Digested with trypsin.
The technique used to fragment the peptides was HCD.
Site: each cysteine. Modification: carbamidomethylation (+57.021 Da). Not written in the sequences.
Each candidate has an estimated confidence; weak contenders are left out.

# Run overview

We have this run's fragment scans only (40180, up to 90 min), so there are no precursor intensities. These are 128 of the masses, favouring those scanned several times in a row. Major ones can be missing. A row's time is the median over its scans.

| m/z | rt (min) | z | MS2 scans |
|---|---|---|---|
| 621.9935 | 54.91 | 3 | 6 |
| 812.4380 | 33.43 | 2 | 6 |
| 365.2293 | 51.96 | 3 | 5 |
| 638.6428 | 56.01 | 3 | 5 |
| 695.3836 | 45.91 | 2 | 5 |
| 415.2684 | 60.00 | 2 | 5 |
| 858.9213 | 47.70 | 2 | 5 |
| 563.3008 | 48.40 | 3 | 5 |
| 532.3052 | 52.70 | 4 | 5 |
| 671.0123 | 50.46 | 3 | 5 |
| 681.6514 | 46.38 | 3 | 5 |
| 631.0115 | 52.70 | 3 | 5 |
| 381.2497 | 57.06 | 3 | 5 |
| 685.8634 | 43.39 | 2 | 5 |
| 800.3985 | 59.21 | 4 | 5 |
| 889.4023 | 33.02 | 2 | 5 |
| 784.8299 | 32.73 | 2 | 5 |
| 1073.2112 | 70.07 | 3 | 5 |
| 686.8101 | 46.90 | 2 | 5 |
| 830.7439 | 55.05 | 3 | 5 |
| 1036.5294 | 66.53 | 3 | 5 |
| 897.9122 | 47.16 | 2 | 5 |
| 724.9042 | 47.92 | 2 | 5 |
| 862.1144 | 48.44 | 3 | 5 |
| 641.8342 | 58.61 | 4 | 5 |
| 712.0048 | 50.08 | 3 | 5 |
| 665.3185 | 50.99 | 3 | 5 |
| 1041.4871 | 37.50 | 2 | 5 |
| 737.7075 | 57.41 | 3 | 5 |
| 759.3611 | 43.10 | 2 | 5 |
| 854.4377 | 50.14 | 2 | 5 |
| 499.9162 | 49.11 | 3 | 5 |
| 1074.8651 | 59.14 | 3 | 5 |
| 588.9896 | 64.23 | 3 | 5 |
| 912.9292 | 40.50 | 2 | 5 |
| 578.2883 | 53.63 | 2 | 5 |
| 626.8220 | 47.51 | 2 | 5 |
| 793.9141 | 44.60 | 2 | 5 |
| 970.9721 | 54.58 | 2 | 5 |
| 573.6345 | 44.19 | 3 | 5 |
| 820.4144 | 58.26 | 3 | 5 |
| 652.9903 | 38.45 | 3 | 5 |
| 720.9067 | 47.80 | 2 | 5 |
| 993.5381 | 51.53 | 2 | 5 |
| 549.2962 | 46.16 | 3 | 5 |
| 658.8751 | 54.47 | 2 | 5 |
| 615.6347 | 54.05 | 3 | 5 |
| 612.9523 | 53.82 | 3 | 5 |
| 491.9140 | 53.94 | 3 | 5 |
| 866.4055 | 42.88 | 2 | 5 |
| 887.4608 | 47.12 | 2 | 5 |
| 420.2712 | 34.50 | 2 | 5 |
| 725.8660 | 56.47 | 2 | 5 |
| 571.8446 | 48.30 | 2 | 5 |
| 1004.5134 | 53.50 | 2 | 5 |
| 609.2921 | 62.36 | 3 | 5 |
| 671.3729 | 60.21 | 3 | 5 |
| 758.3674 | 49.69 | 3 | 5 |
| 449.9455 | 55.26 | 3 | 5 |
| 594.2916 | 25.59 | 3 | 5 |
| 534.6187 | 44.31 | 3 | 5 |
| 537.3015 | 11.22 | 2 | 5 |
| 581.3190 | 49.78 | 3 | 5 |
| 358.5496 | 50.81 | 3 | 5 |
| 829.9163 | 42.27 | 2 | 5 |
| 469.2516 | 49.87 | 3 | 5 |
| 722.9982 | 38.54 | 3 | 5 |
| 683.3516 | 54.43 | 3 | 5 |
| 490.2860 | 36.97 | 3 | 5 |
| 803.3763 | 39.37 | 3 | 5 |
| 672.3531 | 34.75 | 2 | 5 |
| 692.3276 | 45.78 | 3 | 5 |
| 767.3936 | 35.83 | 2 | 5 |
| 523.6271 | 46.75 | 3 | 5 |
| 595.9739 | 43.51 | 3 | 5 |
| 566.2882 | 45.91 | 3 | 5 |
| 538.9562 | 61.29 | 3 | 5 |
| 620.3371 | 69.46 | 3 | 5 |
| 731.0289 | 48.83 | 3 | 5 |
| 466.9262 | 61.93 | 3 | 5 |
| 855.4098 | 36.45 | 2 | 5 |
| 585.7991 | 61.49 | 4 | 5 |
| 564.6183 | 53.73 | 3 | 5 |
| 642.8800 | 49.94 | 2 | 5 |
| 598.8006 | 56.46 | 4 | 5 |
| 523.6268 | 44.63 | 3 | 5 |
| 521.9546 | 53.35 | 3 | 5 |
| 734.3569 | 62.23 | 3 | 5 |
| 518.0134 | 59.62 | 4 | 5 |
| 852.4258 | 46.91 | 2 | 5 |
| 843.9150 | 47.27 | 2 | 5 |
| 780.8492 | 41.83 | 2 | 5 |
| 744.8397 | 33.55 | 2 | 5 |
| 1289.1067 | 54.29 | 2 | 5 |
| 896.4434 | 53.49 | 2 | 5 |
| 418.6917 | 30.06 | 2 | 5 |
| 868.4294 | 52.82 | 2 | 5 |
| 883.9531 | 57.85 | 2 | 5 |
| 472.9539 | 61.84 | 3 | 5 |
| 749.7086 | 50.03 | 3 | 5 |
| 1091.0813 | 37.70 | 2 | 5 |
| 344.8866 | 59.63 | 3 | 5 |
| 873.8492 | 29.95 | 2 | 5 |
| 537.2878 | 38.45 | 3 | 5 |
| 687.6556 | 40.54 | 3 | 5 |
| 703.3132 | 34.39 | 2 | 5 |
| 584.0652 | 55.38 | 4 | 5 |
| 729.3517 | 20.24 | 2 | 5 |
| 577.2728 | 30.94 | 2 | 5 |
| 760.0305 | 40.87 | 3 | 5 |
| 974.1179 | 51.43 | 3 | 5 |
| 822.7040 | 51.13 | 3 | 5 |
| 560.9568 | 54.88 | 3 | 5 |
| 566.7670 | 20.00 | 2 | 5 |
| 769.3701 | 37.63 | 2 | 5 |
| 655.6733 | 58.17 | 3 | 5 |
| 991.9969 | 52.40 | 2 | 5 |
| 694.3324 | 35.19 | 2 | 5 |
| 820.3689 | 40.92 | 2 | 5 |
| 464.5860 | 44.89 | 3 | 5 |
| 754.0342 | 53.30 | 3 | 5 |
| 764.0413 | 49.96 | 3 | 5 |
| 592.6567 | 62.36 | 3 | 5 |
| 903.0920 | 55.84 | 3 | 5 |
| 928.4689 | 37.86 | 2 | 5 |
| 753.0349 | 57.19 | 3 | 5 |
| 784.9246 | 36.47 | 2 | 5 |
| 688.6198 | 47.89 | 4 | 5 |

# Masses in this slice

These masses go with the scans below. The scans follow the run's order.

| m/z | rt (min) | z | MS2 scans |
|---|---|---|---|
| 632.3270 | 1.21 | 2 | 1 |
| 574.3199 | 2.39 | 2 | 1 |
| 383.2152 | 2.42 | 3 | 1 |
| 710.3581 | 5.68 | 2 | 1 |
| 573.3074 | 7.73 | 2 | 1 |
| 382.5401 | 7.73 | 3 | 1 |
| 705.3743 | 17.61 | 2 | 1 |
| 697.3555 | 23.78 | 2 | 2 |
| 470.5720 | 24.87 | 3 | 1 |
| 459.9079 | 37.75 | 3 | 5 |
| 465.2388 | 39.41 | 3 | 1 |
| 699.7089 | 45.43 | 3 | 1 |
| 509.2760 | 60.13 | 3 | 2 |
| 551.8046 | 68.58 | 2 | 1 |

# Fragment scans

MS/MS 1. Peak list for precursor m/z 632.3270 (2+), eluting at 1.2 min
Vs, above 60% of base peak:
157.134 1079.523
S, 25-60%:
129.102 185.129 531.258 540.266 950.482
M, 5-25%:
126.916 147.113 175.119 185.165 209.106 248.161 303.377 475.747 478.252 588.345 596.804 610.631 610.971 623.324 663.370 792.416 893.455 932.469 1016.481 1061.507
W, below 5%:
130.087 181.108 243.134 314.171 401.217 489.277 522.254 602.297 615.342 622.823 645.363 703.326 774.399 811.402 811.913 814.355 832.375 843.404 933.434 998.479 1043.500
Peptide matches: {"AIEGTEGKTETK": 0.99}
Fragment matches: {"129.10": "y1-H2O", "130.09": "y1-NH3", "147.11": "y1", "157.13": "a2", "185.13": "b2", "243.13": "internal IE", "248.16": "y2", "314.17": "b3", "475.75": "y9++", "478.25": "y4", "531.26": "y10-H2O++", "540.27": "y10++", "596.80": "y11++", "623.32": "p-H2O++", "645.36": "y6-H2O", "663.37": "y6", "774.40": "y7-H2O", "792.42": "y7", "893.46": "y8", "932.47": "y9-H2O", "950.48": "y9", "998.48": "b10-H2O", "1016.48": "b10", "1061.51": "y10-H2O", "1079.52": "y10"}

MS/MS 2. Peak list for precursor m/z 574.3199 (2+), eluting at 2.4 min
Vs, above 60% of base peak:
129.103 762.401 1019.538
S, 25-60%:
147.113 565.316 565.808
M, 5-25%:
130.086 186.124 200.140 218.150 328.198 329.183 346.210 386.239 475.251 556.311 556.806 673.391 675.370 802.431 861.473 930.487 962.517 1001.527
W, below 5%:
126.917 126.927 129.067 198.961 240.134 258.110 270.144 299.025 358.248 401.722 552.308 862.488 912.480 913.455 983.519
Peptide matches: {"KGTVSTVEQAK": 0.99}
Fragment matches: {"129.10": "y1-H2O", "130.09": "y1-NH3", "147.11": "y1", "186.12": "b2", "200.14": "y2-H2O", "218.15": "y2", "258.11": "internal EQ", "270.14": "b3-NH3", "328.20": "y3-H2O", "329.18": "y3-NH3", "346.21": "y3", "358.25": "a4", "386.24": "b4", "401.72": "b8++", "475.25": "y4", "556.31": "b6-H2O", "565.32": "p-H2O++", "565.81": "p-NH3++", "673.39": "b7", "675.37": "y6", "762.40": "y7", "802.43": "b8", "861.47": "y8", "912.48": "b9-H2O", "913.46": "b9-NH3", "930.49": "b9", "962.52": "y9", "983.52": "b10-H2O", "1001.53": "b10", "1019.54": "y10"}

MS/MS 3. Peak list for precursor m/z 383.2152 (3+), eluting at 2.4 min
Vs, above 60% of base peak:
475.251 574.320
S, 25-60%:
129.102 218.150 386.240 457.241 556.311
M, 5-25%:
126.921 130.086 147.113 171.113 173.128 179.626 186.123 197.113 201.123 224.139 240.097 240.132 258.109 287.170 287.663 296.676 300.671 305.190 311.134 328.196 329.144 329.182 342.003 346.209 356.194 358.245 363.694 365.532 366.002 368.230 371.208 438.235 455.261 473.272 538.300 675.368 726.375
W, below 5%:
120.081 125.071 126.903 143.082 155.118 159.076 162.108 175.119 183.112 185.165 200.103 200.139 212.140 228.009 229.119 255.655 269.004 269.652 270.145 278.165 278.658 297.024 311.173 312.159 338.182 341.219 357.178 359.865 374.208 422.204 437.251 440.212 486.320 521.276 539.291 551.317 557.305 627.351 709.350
The same neutral mass as scan 2, in a different charge state and at about the same time. The peaks in common include that scan's b2, b4, y1, y2, y3, y4 and y6.
Peptide matches: {"KGTVSTVEQAK": 0.99}
Fragment matches: {"129.10": "y1-H2O", "130.09": "y1-NH3", "147.11": "y1", "159.08": "internal GT", "186.12": "b2", "200.10": "internal QA", "200.14": "y2-H2O", "201.12": "y2-NH3", "218.15": "y2", "229.12": "internal VE", "240.10": "internal EQ-H2O", "258.11": "internal EQ", "270.15": "b3-NH3", "278.66": "b6-H2O++", "287.17": "b3", "287.66": "b6++", "311.13": "internal EQA-H2O", "328.20": "b7-H2O++", "329.14": "internal EQA", "329.18": "y3-NH3", "346.21": "y3", "357.18": "internal VEQ", "358.25": "a4", "368.23": "b4-H2O", "386.24": "b4", "455.26": "b5-H2O", "457.24": "y4-H2O", "473.27": "b5", "475.25": "y4", "556.31": "b6-H2O", "574.32": "b6", "675.37": "y6"}

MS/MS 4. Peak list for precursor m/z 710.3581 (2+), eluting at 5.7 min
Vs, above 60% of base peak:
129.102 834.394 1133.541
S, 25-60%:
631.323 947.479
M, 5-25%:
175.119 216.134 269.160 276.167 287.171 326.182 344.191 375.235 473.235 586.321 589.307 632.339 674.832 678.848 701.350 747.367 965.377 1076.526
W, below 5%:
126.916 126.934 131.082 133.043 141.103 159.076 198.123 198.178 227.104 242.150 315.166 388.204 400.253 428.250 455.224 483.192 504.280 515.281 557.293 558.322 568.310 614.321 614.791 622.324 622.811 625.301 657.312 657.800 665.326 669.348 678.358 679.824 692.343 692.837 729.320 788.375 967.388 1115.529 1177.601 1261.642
Peptide matches: {"ASKGEISDQEVTR": 0.99}
Fragment matches: {"131.08": "a2", "159.08": "b2", "175.12": "y1", "198.12": "internal SK-H2O", "216.13": "internal SK", "269.16": "b3-H2O", "276.17": "y2", "287.17": "b3", "315.17": "internal KGE", "326.18": "b4-H2O", "344.19": "b4", "375.24": "y3", "428.25": "internal KGEI", "455.22": "b5-H2O", "473.24": "b5", "504.28": "y4", "558.32": "a6", "568.31": "b6-H2O", "586.32": "b6", "614.32": "y5-H2O", "614.79": "b12-NH3++", "622.32": "y11-H2O++", "622.81": "y11-NH3++", "631.32": "y11++", "632.34": "y5", "674.83": "y12++", "701.35": "p-H2O++", "747.37": "y6", "788.38": "b8", "834.39": "y7", "947.48": "y8", "1076.53": "y9", "1115.53": "y10-H2O", "1133.54": "y10", "1261.64": "y11"}

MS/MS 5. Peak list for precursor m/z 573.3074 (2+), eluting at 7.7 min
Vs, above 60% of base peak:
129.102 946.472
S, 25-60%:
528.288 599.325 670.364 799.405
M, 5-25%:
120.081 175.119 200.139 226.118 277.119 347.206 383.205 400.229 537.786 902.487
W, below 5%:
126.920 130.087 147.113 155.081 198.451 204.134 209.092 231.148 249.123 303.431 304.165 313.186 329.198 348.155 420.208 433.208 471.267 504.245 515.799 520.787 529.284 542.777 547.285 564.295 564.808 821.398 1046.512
Peptide matches: {"AKFEAAGAPGAR": 0.99}
Fragment matches: {"120.08": "imm. F", "155.08": "internal PG", "175.12": "y1", "200.14": "b2", "226.12": "internal GAP", "249.12": "internal FE-CO", "277.12": "internal FE", "329.20": "b3-H2O", "347.21": "b3", "348.16": "internal FEA", "383.21": "y4-NH3", "400.23": "y4", "471.27": "y5", "528.29": "y6", "537.79": "y11++", "547.29": "b5", "564.30": "p-H2O++", "599.33": "y7", "670.36": "y8", "799.41": "y9", "946.47": "y10"}

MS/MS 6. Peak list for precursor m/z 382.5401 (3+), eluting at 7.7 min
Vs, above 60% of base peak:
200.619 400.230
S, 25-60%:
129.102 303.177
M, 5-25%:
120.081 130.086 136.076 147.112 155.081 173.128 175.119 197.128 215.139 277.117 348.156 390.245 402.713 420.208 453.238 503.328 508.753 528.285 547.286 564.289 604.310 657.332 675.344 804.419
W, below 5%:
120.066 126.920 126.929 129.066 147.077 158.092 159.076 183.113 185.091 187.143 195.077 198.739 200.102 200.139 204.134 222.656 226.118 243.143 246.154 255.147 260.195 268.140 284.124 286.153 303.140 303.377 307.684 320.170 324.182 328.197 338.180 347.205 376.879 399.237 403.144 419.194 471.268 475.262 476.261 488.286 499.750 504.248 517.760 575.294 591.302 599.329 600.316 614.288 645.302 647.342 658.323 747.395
The same neutral mass as scan 5, in a different charge state and at about the same time. The peaks in common include scan 5's b2, b3, b5, y1, y4, y5, y6 and y7.
Peptide matches: {"AKFEAAGAPGAR": 0.99}
Fragment matches: {"120.08": "imm. F", "129.07": "internal AG", "155.08": "internal PG", "158.09": "y1-NH3", "175.12": "y1", "183.11": "b2-NH3", "200.10": "internal AAG", "200.14": "b2", "200.62": "y4++", "226.12": "internal GAP", "246.15": "y2", "277.12": "internal FE", "286.15": "y3-NH3", "303.18": "y3", "338.18": "b7++", "347.21": "b3", "348.16": "internal FEA", "400.23": "y4", "419.19": "internal FEAA", "471.27": "y5", "528.29": "y6", "547.29": "b5", "599.33": "y7", "600.32": "b6-H2O", "657.33": "b7-H2O", "658.32": "b7-NH3", "675.34": "b7"}
Probably mixed in: IETGDELSKR/3 at m/z 383.20, with y3 390.25, y4 503.33, y6 747.40, y7 804.42

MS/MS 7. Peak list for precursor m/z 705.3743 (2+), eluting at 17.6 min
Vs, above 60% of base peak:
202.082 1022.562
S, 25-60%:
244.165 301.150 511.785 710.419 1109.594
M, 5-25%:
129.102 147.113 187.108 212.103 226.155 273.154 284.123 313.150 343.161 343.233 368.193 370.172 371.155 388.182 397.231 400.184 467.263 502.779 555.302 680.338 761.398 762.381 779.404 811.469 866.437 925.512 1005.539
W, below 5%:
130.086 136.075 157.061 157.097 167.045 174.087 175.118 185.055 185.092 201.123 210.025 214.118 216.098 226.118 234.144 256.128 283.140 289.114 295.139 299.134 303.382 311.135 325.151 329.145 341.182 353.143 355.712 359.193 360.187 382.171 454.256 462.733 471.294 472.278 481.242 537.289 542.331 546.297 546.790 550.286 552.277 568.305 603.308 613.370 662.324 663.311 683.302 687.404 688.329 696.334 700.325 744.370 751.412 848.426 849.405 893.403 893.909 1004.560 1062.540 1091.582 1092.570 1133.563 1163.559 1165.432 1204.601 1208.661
Peptide matches: {"SNVSPNTPAAQVPK": 0.99}
Fragment matches: {"129.10": "y1-H2O", "130.09": "y1-NH3", "147.11": "y1", "157.10": "internal SP-CO", "174.09": "a2", "185.06": "b2-NH3", "185.09": "internal SP", "187.11": "internal VS", "202.08": "b2", "212.10": "internal PN", "214.12": "internal NV", "216.10": "internal NT", "226.16": "y2-H2O", "244.17": "y2", "273.15": "a3", "283.14": "b3-H2O", "284.12": "b3-NH3", "295.14": "internal PNT-H2O", "299.13": "internal SPN", "301.15": "b3", "313.15": "internal PNT", "341.18": "internal TPAA", "343.23": "y3", "355.71": "y7++", "360.19": "a4", "368.19": "internal PAAQ", "370.17": "b4-H2O", "371.16": "b4-NH3", "388.18": "b4", "397.23": "y8-H2O++", "400.18": "internal SPNT", "454.26": "y9-H2O++", "467.26": "internal PAAQV", "471.29": "y4", "481.24": "internal PNTPA", "502.78": "y10-H2O++", "511.79": "y10++", "542.33": "y5", "546.30": "y11-H2O++", "546.79": "y11-NH3++", "552.28": "internal PNTPAA", "555.30": "y11++", "613.37": "y6", "683.30": "b7-NH3", "700.33": "b7", "710.42": "y7", "811.47": "y8", "925.51": "y9", "1004.56": "y10-H2O", "1005.54": "y10-NH3", "1022.56": "y10", "1091.58": "y11-H2O", "1092.57": "y11-NH3", "1109.59": "y11", "1208.66": "y12"}

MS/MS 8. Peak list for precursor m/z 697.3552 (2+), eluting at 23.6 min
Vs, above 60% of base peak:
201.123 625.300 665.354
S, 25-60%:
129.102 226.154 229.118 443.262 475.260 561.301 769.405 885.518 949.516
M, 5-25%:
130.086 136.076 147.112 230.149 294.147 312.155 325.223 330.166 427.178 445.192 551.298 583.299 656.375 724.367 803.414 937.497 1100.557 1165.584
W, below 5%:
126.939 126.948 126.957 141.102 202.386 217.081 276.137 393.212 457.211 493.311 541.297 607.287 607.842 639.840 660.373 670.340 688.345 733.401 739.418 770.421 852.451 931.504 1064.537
Peptide matches: {"DITDPKVPAYM[+15.9949]K": 0.99}
Fragment matches: {"129.10": "y1-H2O", "130.09": "y1-NH3", "136.08": "imm. Y", "147.11": "y1", "201.12": "a2", "217.08": "internal TD", "226.15": "internal PK", "229.12": "b2", "230.15": "y2-CH4SO", "276.14": "y2-H2O", "294.15": "y2", "312.16": "b3-H2O", "325.22": "internal PKV", "330.17": "b3", "393.21": "y3-CH4SO", "427.18": "b4-H2O", "443.26": "y8-CH4SO++", "445.19": "b4", "457.21": "y3", "475.26": "y8++", "493.31": "internal PKVPA", "551.30": "y10-CH4SO++", "561.30": "y5-CH4SO", "583.30": "y10++", "607.84": "y11-CH4SO++", "625.30": "y5", "639.84": "y11++", "656.38": "internal PKVPAY", "660.37": "y6-CH4SO", "665.35": "p-CH4SO++", "670.34": "b6", "688.35": "p-H2O++", "724.37": "y6", "769.41": "b7", "885.52": "y8-CH4SO", "937.50": "b9", "949.52": "y8", "1064.54": "y9", "1100.56": "b10", "1165.58": "y10"}

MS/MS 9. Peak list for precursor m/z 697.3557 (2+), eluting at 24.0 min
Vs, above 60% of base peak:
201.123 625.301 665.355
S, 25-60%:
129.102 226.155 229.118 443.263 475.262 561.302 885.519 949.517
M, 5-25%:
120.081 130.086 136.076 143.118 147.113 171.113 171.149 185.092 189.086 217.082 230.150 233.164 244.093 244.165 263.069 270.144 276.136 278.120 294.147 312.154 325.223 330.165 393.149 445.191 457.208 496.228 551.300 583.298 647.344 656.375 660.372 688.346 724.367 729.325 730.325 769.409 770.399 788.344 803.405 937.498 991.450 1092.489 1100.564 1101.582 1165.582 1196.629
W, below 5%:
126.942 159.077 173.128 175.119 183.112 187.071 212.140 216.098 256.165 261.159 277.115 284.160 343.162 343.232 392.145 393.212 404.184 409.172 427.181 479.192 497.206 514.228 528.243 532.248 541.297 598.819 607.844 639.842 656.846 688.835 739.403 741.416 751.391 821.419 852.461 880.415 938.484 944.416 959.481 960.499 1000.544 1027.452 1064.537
The same precursor as scan 8 and at about the same time. Shared peaks include that scan's y5, y6, y8, y8++, y9, y10, y10++ and y11++.
Peptide matches: {"DITDPKVPAYM[+15.9949]K": 0.99}
Fragment matches: {"129.10": "y1-H2O", "130.09": "y1-NH3", "136.08": "imm. Y", "147.11": "y1", "189.09": "internal TD-CO", "201.12": "a2", "217.08": "internal TD", "226.16": "internal PK", "229.12": "b2", "230.15": "y2-CH4SO", "276.14": "y2-H2O", "294.15": "y2", "312.15": "b3-H2O", "325.22": "internal PKV", "330.17": "b3", "393.21": "y3-CH4SO", "427.18": "b4-H2O", "443.26": "y8-CH4SO++", "445.19": "b4", "457.21": "y3", "475.26": "y8++", "479.19": "internal PAYM[+15.9949]", "528.24": "y4", "551.30": "y10-CH4SO++", "561.30": "y5-CH4SO", "583.30": "y10++", "607.84": "y11-CH4SO++", "625.30": "y5", "639.84": "y11++", "656.38": "internal PKVPAY", "660.37": "y6-CH4SO", "665.36": "p-CH4SO++", "688.35": "p-H2O++", "688.84": "p-NH3++", "724.37": "y6", "741.42": "a7", "751.39": "b7-H2O", "769.41": "b7", "852.46": "y7", "885.52": "y8-CH4SO", "937.50": "b9", "949.52": "y8", "1000.54": "y9-CH4SO", "1064.54": "y9", "1100.56": "b10", "1165.58": "y10"}

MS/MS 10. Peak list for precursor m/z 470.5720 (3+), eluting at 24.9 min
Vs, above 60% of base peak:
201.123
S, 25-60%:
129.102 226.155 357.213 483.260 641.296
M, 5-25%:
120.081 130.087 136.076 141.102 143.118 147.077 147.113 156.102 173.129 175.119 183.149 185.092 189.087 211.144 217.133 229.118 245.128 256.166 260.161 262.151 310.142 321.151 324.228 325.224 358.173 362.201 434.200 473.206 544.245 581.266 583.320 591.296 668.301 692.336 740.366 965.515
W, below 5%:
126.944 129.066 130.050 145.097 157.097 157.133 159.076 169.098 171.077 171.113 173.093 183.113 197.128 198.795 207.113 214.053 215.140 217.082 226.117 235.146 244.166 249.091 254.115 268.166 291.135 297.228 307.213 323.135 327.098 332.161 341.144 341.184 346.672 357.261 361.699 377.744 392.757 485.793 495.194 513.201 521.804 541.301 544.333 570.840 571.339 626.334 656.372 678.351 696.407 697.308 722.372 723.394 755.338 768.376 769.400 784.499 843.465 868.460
Against scan 9, the neutral mass is about 16.00 Da heavier. The peaks in common include scan 9's b2, b7 and y1. Shifted by that mass: that scan's y2 to 310.14, y3 to 473.21, y4 to 544.25, y5 to 641.30, y6 to 740.37.
Peptide matches: {"DITDPKVPAYM[+31.9898]K": 0.90}
Fragment matches: {"129.10": "y1-H2O", "130.09": "y1-NH3", "136.08": "imm. Y", "141.10": "internal PA-CO", "147.11": "y1", "169.10": "internal PA", "189.09": "internal TD-CO", "197.13": "internal VP", "201.12": "a2", "215.14": "internal IT", "217.08": "internal TD", "226.16": "internal PK", "229.12": "b2", "268.17": "internal VPA", "310.14": "y2", "321.15": "y5++", "325.22": "internal PKV", "327.10": "internal YM[+31.9898]", "332.16": "internal PAY", "341.18": "internal DPK", "473.21": "y3", "483.26": "y8++", "495.19": "internal PAYM[+31.9898]", "544.25": "y4", "591.30": "y10++", "641.30": "y5", "656.37": "internal PKVPAY", "740.37": "y6", "769.40": "b7", "868.46": "y7", "965.52": "y8"}

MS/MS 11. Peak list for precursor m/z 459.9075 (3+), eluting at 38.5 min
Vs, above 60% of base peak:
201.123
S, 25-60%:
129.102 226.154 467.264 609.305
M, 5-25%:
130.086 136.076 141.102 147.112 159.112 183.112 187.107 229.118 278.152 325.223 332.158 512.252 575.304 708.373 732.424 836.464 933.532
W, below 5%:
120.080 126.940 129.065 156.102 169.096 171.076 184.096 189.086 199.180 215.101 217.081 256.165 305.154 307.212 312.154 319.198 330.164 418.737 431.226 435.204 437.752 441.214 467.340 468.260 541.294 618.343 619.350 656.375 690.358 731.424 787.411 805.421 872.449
Compared with scan 8, the neutral mass is about 16.00 Da lighter. Recurring here: that scan's b2, b3 and y1. Shifted by that mass, divided by the ion's charge: that scan's y2 to 278.15, y3 to 441.21, y5 to 609.31, y6 to 708.37, y8++ to 467.26.
Peptide matches: {"DITDPKVPAYMK": 0.99}
Fragment matches: {"129.10": "y1-H2O", "130.09": "y1-NH3", "136.08": "imm. Y", "141.10": "internal PA-CO", "147.11": "y1", "169.10": "internal PA", "189.09": "internal TD-CO", "201.12": "a2", "217.08": "internal TD", "226.15": "internal PK", "229.12": "b2", "278.15": "y2", "305.15": "y5++", "312.15": "b3-H2O", "325.22": "internal PKV", "330.16": "b3", "332.16": "internal PAY", "418.74": "y7++", "431.23": "internal VPAY", "441.21": "y3", "467.26": "y8++", "512.25": "y4", "575.30": "y10++", "609.31": "y5", "656.38": "internal PKVPAY", "708.37": "y6", "836.46": "y7"}

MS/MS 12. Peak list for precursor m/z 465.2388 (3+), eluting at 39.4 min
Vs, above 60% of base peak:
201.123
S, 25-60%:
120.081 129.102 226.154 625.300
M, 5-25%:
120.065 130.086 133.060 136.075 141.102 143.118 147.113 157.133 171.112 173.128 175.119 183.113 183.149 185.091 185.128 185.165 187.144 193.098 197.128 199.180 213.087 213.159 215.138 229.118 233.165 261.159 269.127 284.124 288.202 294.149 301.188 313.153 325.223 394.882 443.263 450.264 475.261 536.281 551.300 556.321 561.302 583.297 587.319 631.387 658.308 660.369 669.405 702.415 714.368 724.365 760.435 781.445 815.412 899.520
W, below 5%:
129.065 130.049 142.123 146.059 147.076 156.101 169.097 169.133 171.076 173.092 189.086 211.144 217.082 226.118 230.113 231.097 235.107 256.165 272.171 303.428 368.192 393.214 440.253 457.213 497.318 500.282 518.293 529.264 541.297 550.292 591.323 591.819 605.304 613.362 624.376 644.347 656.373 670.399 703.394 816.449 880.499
Same neutral mass as scan 8, in a different charge state, but 16 min later. Shared peaks include scan 8's b2, y1, y2, y3, y5, y6, y8++ and y10++.
Peptide matches: {"DITDPKVPAYM[+15.9949]K": 0.99}
Fragment matches: {"129.10": "y1-H2O", "130.09": "y1-NH3", "136.08": "imm. Y", "147.11": "y1", "201.12": "a2", "229.12": "b2", "294.15": "y2", "313.15": "y5++", "325.22": "internal PKV", "393.21": "y3-CH4SO", "443.26": "y8-CH4SO++", "457.21": "y3", "475.26": "y8++", "551.30": "y10-CH4SO++", "561.30": "y5-CH4SO", "583.30": "y10++", "625.30": "y5", "656.37": "internal PKVPAY", "660.37": "y6-CH4SO", "724.37": "y6"}

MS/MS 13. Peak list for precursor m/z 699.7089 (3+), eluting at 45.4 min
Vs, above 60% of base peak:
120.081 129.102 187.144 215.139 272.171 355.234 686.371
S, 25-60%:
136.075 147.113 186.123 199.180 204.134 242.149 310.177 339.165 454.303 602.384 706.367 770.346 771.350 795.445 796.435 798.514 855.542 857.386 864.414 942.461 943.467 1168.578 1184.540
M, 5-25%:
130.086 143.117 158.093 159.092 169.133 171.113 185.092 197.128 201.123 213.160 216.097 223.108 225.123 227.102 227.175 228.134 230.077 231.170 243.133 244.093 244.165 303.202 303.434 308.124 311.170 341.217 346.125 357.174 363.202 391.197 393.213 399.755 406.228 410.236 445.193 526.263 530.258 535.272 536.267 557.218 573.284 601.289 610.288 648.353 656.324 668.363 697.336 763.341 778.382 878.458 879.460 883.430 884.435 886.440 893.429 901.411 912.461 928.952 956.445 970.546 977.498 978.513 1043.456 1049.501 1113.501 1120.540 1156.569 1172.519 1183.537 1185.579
Peptide matches: {"IKSEEVPETNDGPVTVVVGK": 0.90}
Fragment matches: {"129.10": "y1-H2O", "130.09": "y1-NH3", "147.11": "y1", "186.12": "y2-H2O", "204.13": "y2", "303.20": "y3", "399.76": "y8++", "602.38": "y6", "668.36": "b6-H2O", "686.37": "b6", "706.37": "y14++", "798.51": "y8", "855.54": "y9", "912.46": "b8", "970.55": "y10"}

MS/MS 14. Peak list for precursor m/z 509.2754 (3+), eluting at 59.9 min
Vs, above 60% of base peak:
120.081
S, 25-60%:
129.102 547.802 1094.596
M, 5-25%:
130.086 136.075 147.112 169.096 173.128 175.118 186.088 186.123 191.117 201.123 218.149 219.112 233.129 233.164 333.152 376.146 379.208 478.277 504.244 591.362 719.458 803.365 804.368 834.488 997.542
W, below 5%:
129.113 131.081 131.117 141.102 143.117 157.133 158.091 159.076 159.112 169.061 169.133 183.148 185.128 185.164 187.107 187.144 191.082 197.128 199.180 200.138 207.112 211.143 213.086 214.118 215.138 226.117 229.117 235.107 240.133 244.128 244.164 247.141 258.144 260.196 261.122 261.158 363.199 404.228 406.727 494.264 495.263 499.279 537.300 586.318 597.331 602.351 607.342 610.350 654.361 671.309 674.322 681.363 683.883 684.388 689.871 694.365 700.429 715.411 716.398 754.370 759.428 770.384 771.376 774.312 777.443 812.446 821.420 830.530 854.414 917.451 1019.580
Peptide matches: {"FANVPYDKIVGFR": 0.99}
Fragment matches: {"120.08": "imm. F", "129.11": "imm. R", "136.08": "imm. Y", "158.09": "y1-NH3", "169.13": "internal VP-CO", "175.12": "y1", "186.09": "internal AN", "186.12": "internal NV-CO", "191.12": "a2", "197.13": "internal VP", "214.12": "internal NV", "219.11": "b2", "233.13": "internal PY-CO", "244.13": "internal DK", "261.12": "internal PY", "333.15": "b3", "379.21": "y3", "478.28": "y4", "499.28": "y8++", "504.24": "internal PYDK", "547.80": "y9++", "591.36": "y5", "597.33": "y10++", "654.36": "y11++", "674.32": "b6-H2O", "681.36": "y12-NH3++", "689.87": "y12++", "716.40": "internal PYDKIV", "719.46": "y6", "834.49": "y7", "917.45": "b8-H2O", "997.54": "y8", "1094.60": "y9"}

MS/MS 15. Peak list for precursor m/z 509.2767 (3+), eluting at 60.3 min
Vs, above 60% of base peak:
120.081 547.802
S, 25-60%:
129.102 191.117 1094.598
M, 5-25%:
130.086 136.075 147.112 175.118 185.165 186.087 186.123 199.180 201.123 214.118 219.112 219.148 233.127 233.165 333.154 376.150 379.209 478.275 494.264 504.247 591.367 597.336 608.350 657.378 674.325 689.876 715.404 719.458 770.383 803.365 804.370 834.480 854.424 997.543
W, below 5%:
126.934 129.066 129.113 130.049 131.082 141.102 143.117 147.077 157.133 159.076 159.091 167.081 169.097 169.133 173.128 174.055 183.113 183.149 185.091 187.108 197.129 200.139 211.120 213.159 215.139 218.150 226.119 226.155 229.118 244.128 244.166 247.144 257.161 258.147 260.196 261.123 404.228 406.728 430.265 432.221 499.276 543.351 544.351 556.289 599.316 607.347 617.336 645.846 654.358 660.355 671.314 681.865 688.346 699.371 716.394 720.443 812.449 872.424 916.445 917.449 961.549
Same precursor as scan 14 and at about the same time. Recurring here: scan 14's y7, y8, y8++, y9, y9++, y10++, y11++ and y12++.
Peptide matches: {"FANVPYDKIVGFR": 0.99}
Fragment matches: {"120.08": "imm. F", "129.11": "imm. R", "136.08": "imm. Y", "169.13": "internal VP-CO", "175.12": "y1", "185.17": "internal IV-CO", "186.09": "internal AN", "186.12": "internal NV-CO", "191.12": "a2", "197.13": "internal VP", "213.16": "internal IV", "214.12": "internal NV", "219.11": "b2", "233.13": "internal PY-CO", "244.13": "internal DK", "261.12": "internal PY", "333.15": "b3", "376.15": "internal PYD", "379.21": "y3", "404.23": "a4", "432.22": "b4", "478.28": "y4", "499.28": "y8++", "504.25": "internal PYDK", "547.80": "y9++", "597.34": "y10++", "645.85": "y11-NH3++", "654.36": "y11++", "674.33": "b6-H2O", "689.88": "y12++", "716.39": "internal PYDKIV", "719.46": "y6", "834.48": "y7", "917.45": "b8-H2O", "997.54": "y8", "1094.60": "y9"}

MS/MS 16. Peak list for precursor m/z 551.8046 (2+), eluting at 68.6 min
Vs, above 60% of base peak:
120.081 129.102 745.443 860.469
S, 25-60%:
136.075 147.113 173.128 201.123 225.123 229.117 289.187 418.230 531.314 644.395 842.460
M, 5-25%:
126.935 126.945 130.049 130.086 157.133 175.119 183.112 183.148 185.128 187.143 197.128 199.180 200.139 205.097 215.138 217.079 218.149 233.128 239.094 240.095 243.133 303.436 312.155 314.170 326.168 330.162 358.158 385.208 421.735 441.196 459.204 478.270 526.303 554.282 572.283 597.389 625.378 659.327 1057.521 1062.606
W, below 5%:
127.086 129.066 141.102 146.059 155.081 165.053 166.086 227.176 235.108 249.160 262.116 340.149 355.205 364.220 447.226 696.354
Peptide matches: {"[+42.0106]-SLDTLLEAAK": 0.99}
Fragment matches: {"129.10": "y1-H2O", "130.05": "b1", "130.09": "y1-NH3", "147.11": "y1", "199.18": "internal LL-CO", "200.14": "y2-H2O", "201.12": "y2-NH3", "215.14": "a2", "217.08": "internal DT", "218.15": "y2", "225.12": "b2-H2O", "227.18": "internal LL", "229.12": "internal LD", "243.13": "b2", "289.19": "y3", "314.17": "internal LEA", "330.16": "a3", "340.15": "b3-H2O", "358.16": "b3", "364.22": "y7-H2O++", "385.21": "internal LEAA", "418.23": "y4", "421.74": "y8-H2O++", "441.20": "b4-H2O", "459.20": "b4", "478.27": "y9-H2O++", "531.31": "y5", "554.28": "b5-H2O", "572.28": "b5", "644.40": "y6", "745.44": "y7", "842.46": "y8-H2O", "860.47": "y8"}

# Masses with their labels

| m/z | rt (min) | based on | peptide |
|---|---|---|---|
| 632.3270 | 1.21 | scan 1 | AIEGTEGKTETK |
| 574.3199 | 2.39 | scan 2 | KGTVSTVEQAK |
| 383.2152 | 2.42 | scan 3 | KGTVSTVEQAK |
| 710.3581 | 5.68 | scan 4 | ASKGEISDQEVTR |
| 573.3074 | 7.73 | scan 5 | AKFEAAGAPGAR |
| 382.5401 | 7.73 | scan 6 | AKFEAAGAPGAR |
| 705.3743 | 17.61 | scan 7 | SNVSPNTPAAQVPK |
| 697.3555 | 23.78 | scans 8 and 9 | DITDPKVPAYM[+15.9949]K |
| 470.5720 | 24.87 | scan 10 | DITDPKVPAYM[+31.9898]K |
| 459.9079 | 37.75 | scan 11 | DITDPKVPAYMK |
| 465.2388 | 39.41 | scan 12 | DITDPKVPAYM[+15.9949]K |
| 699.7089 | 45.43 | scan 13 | IKSEEVPETNDGPVTVVVGK |
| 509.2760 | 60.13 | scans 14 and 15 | FANVPYDKIVGFR |
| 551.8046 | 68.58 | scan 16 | [+42.0106]-SLDTLLEAAK |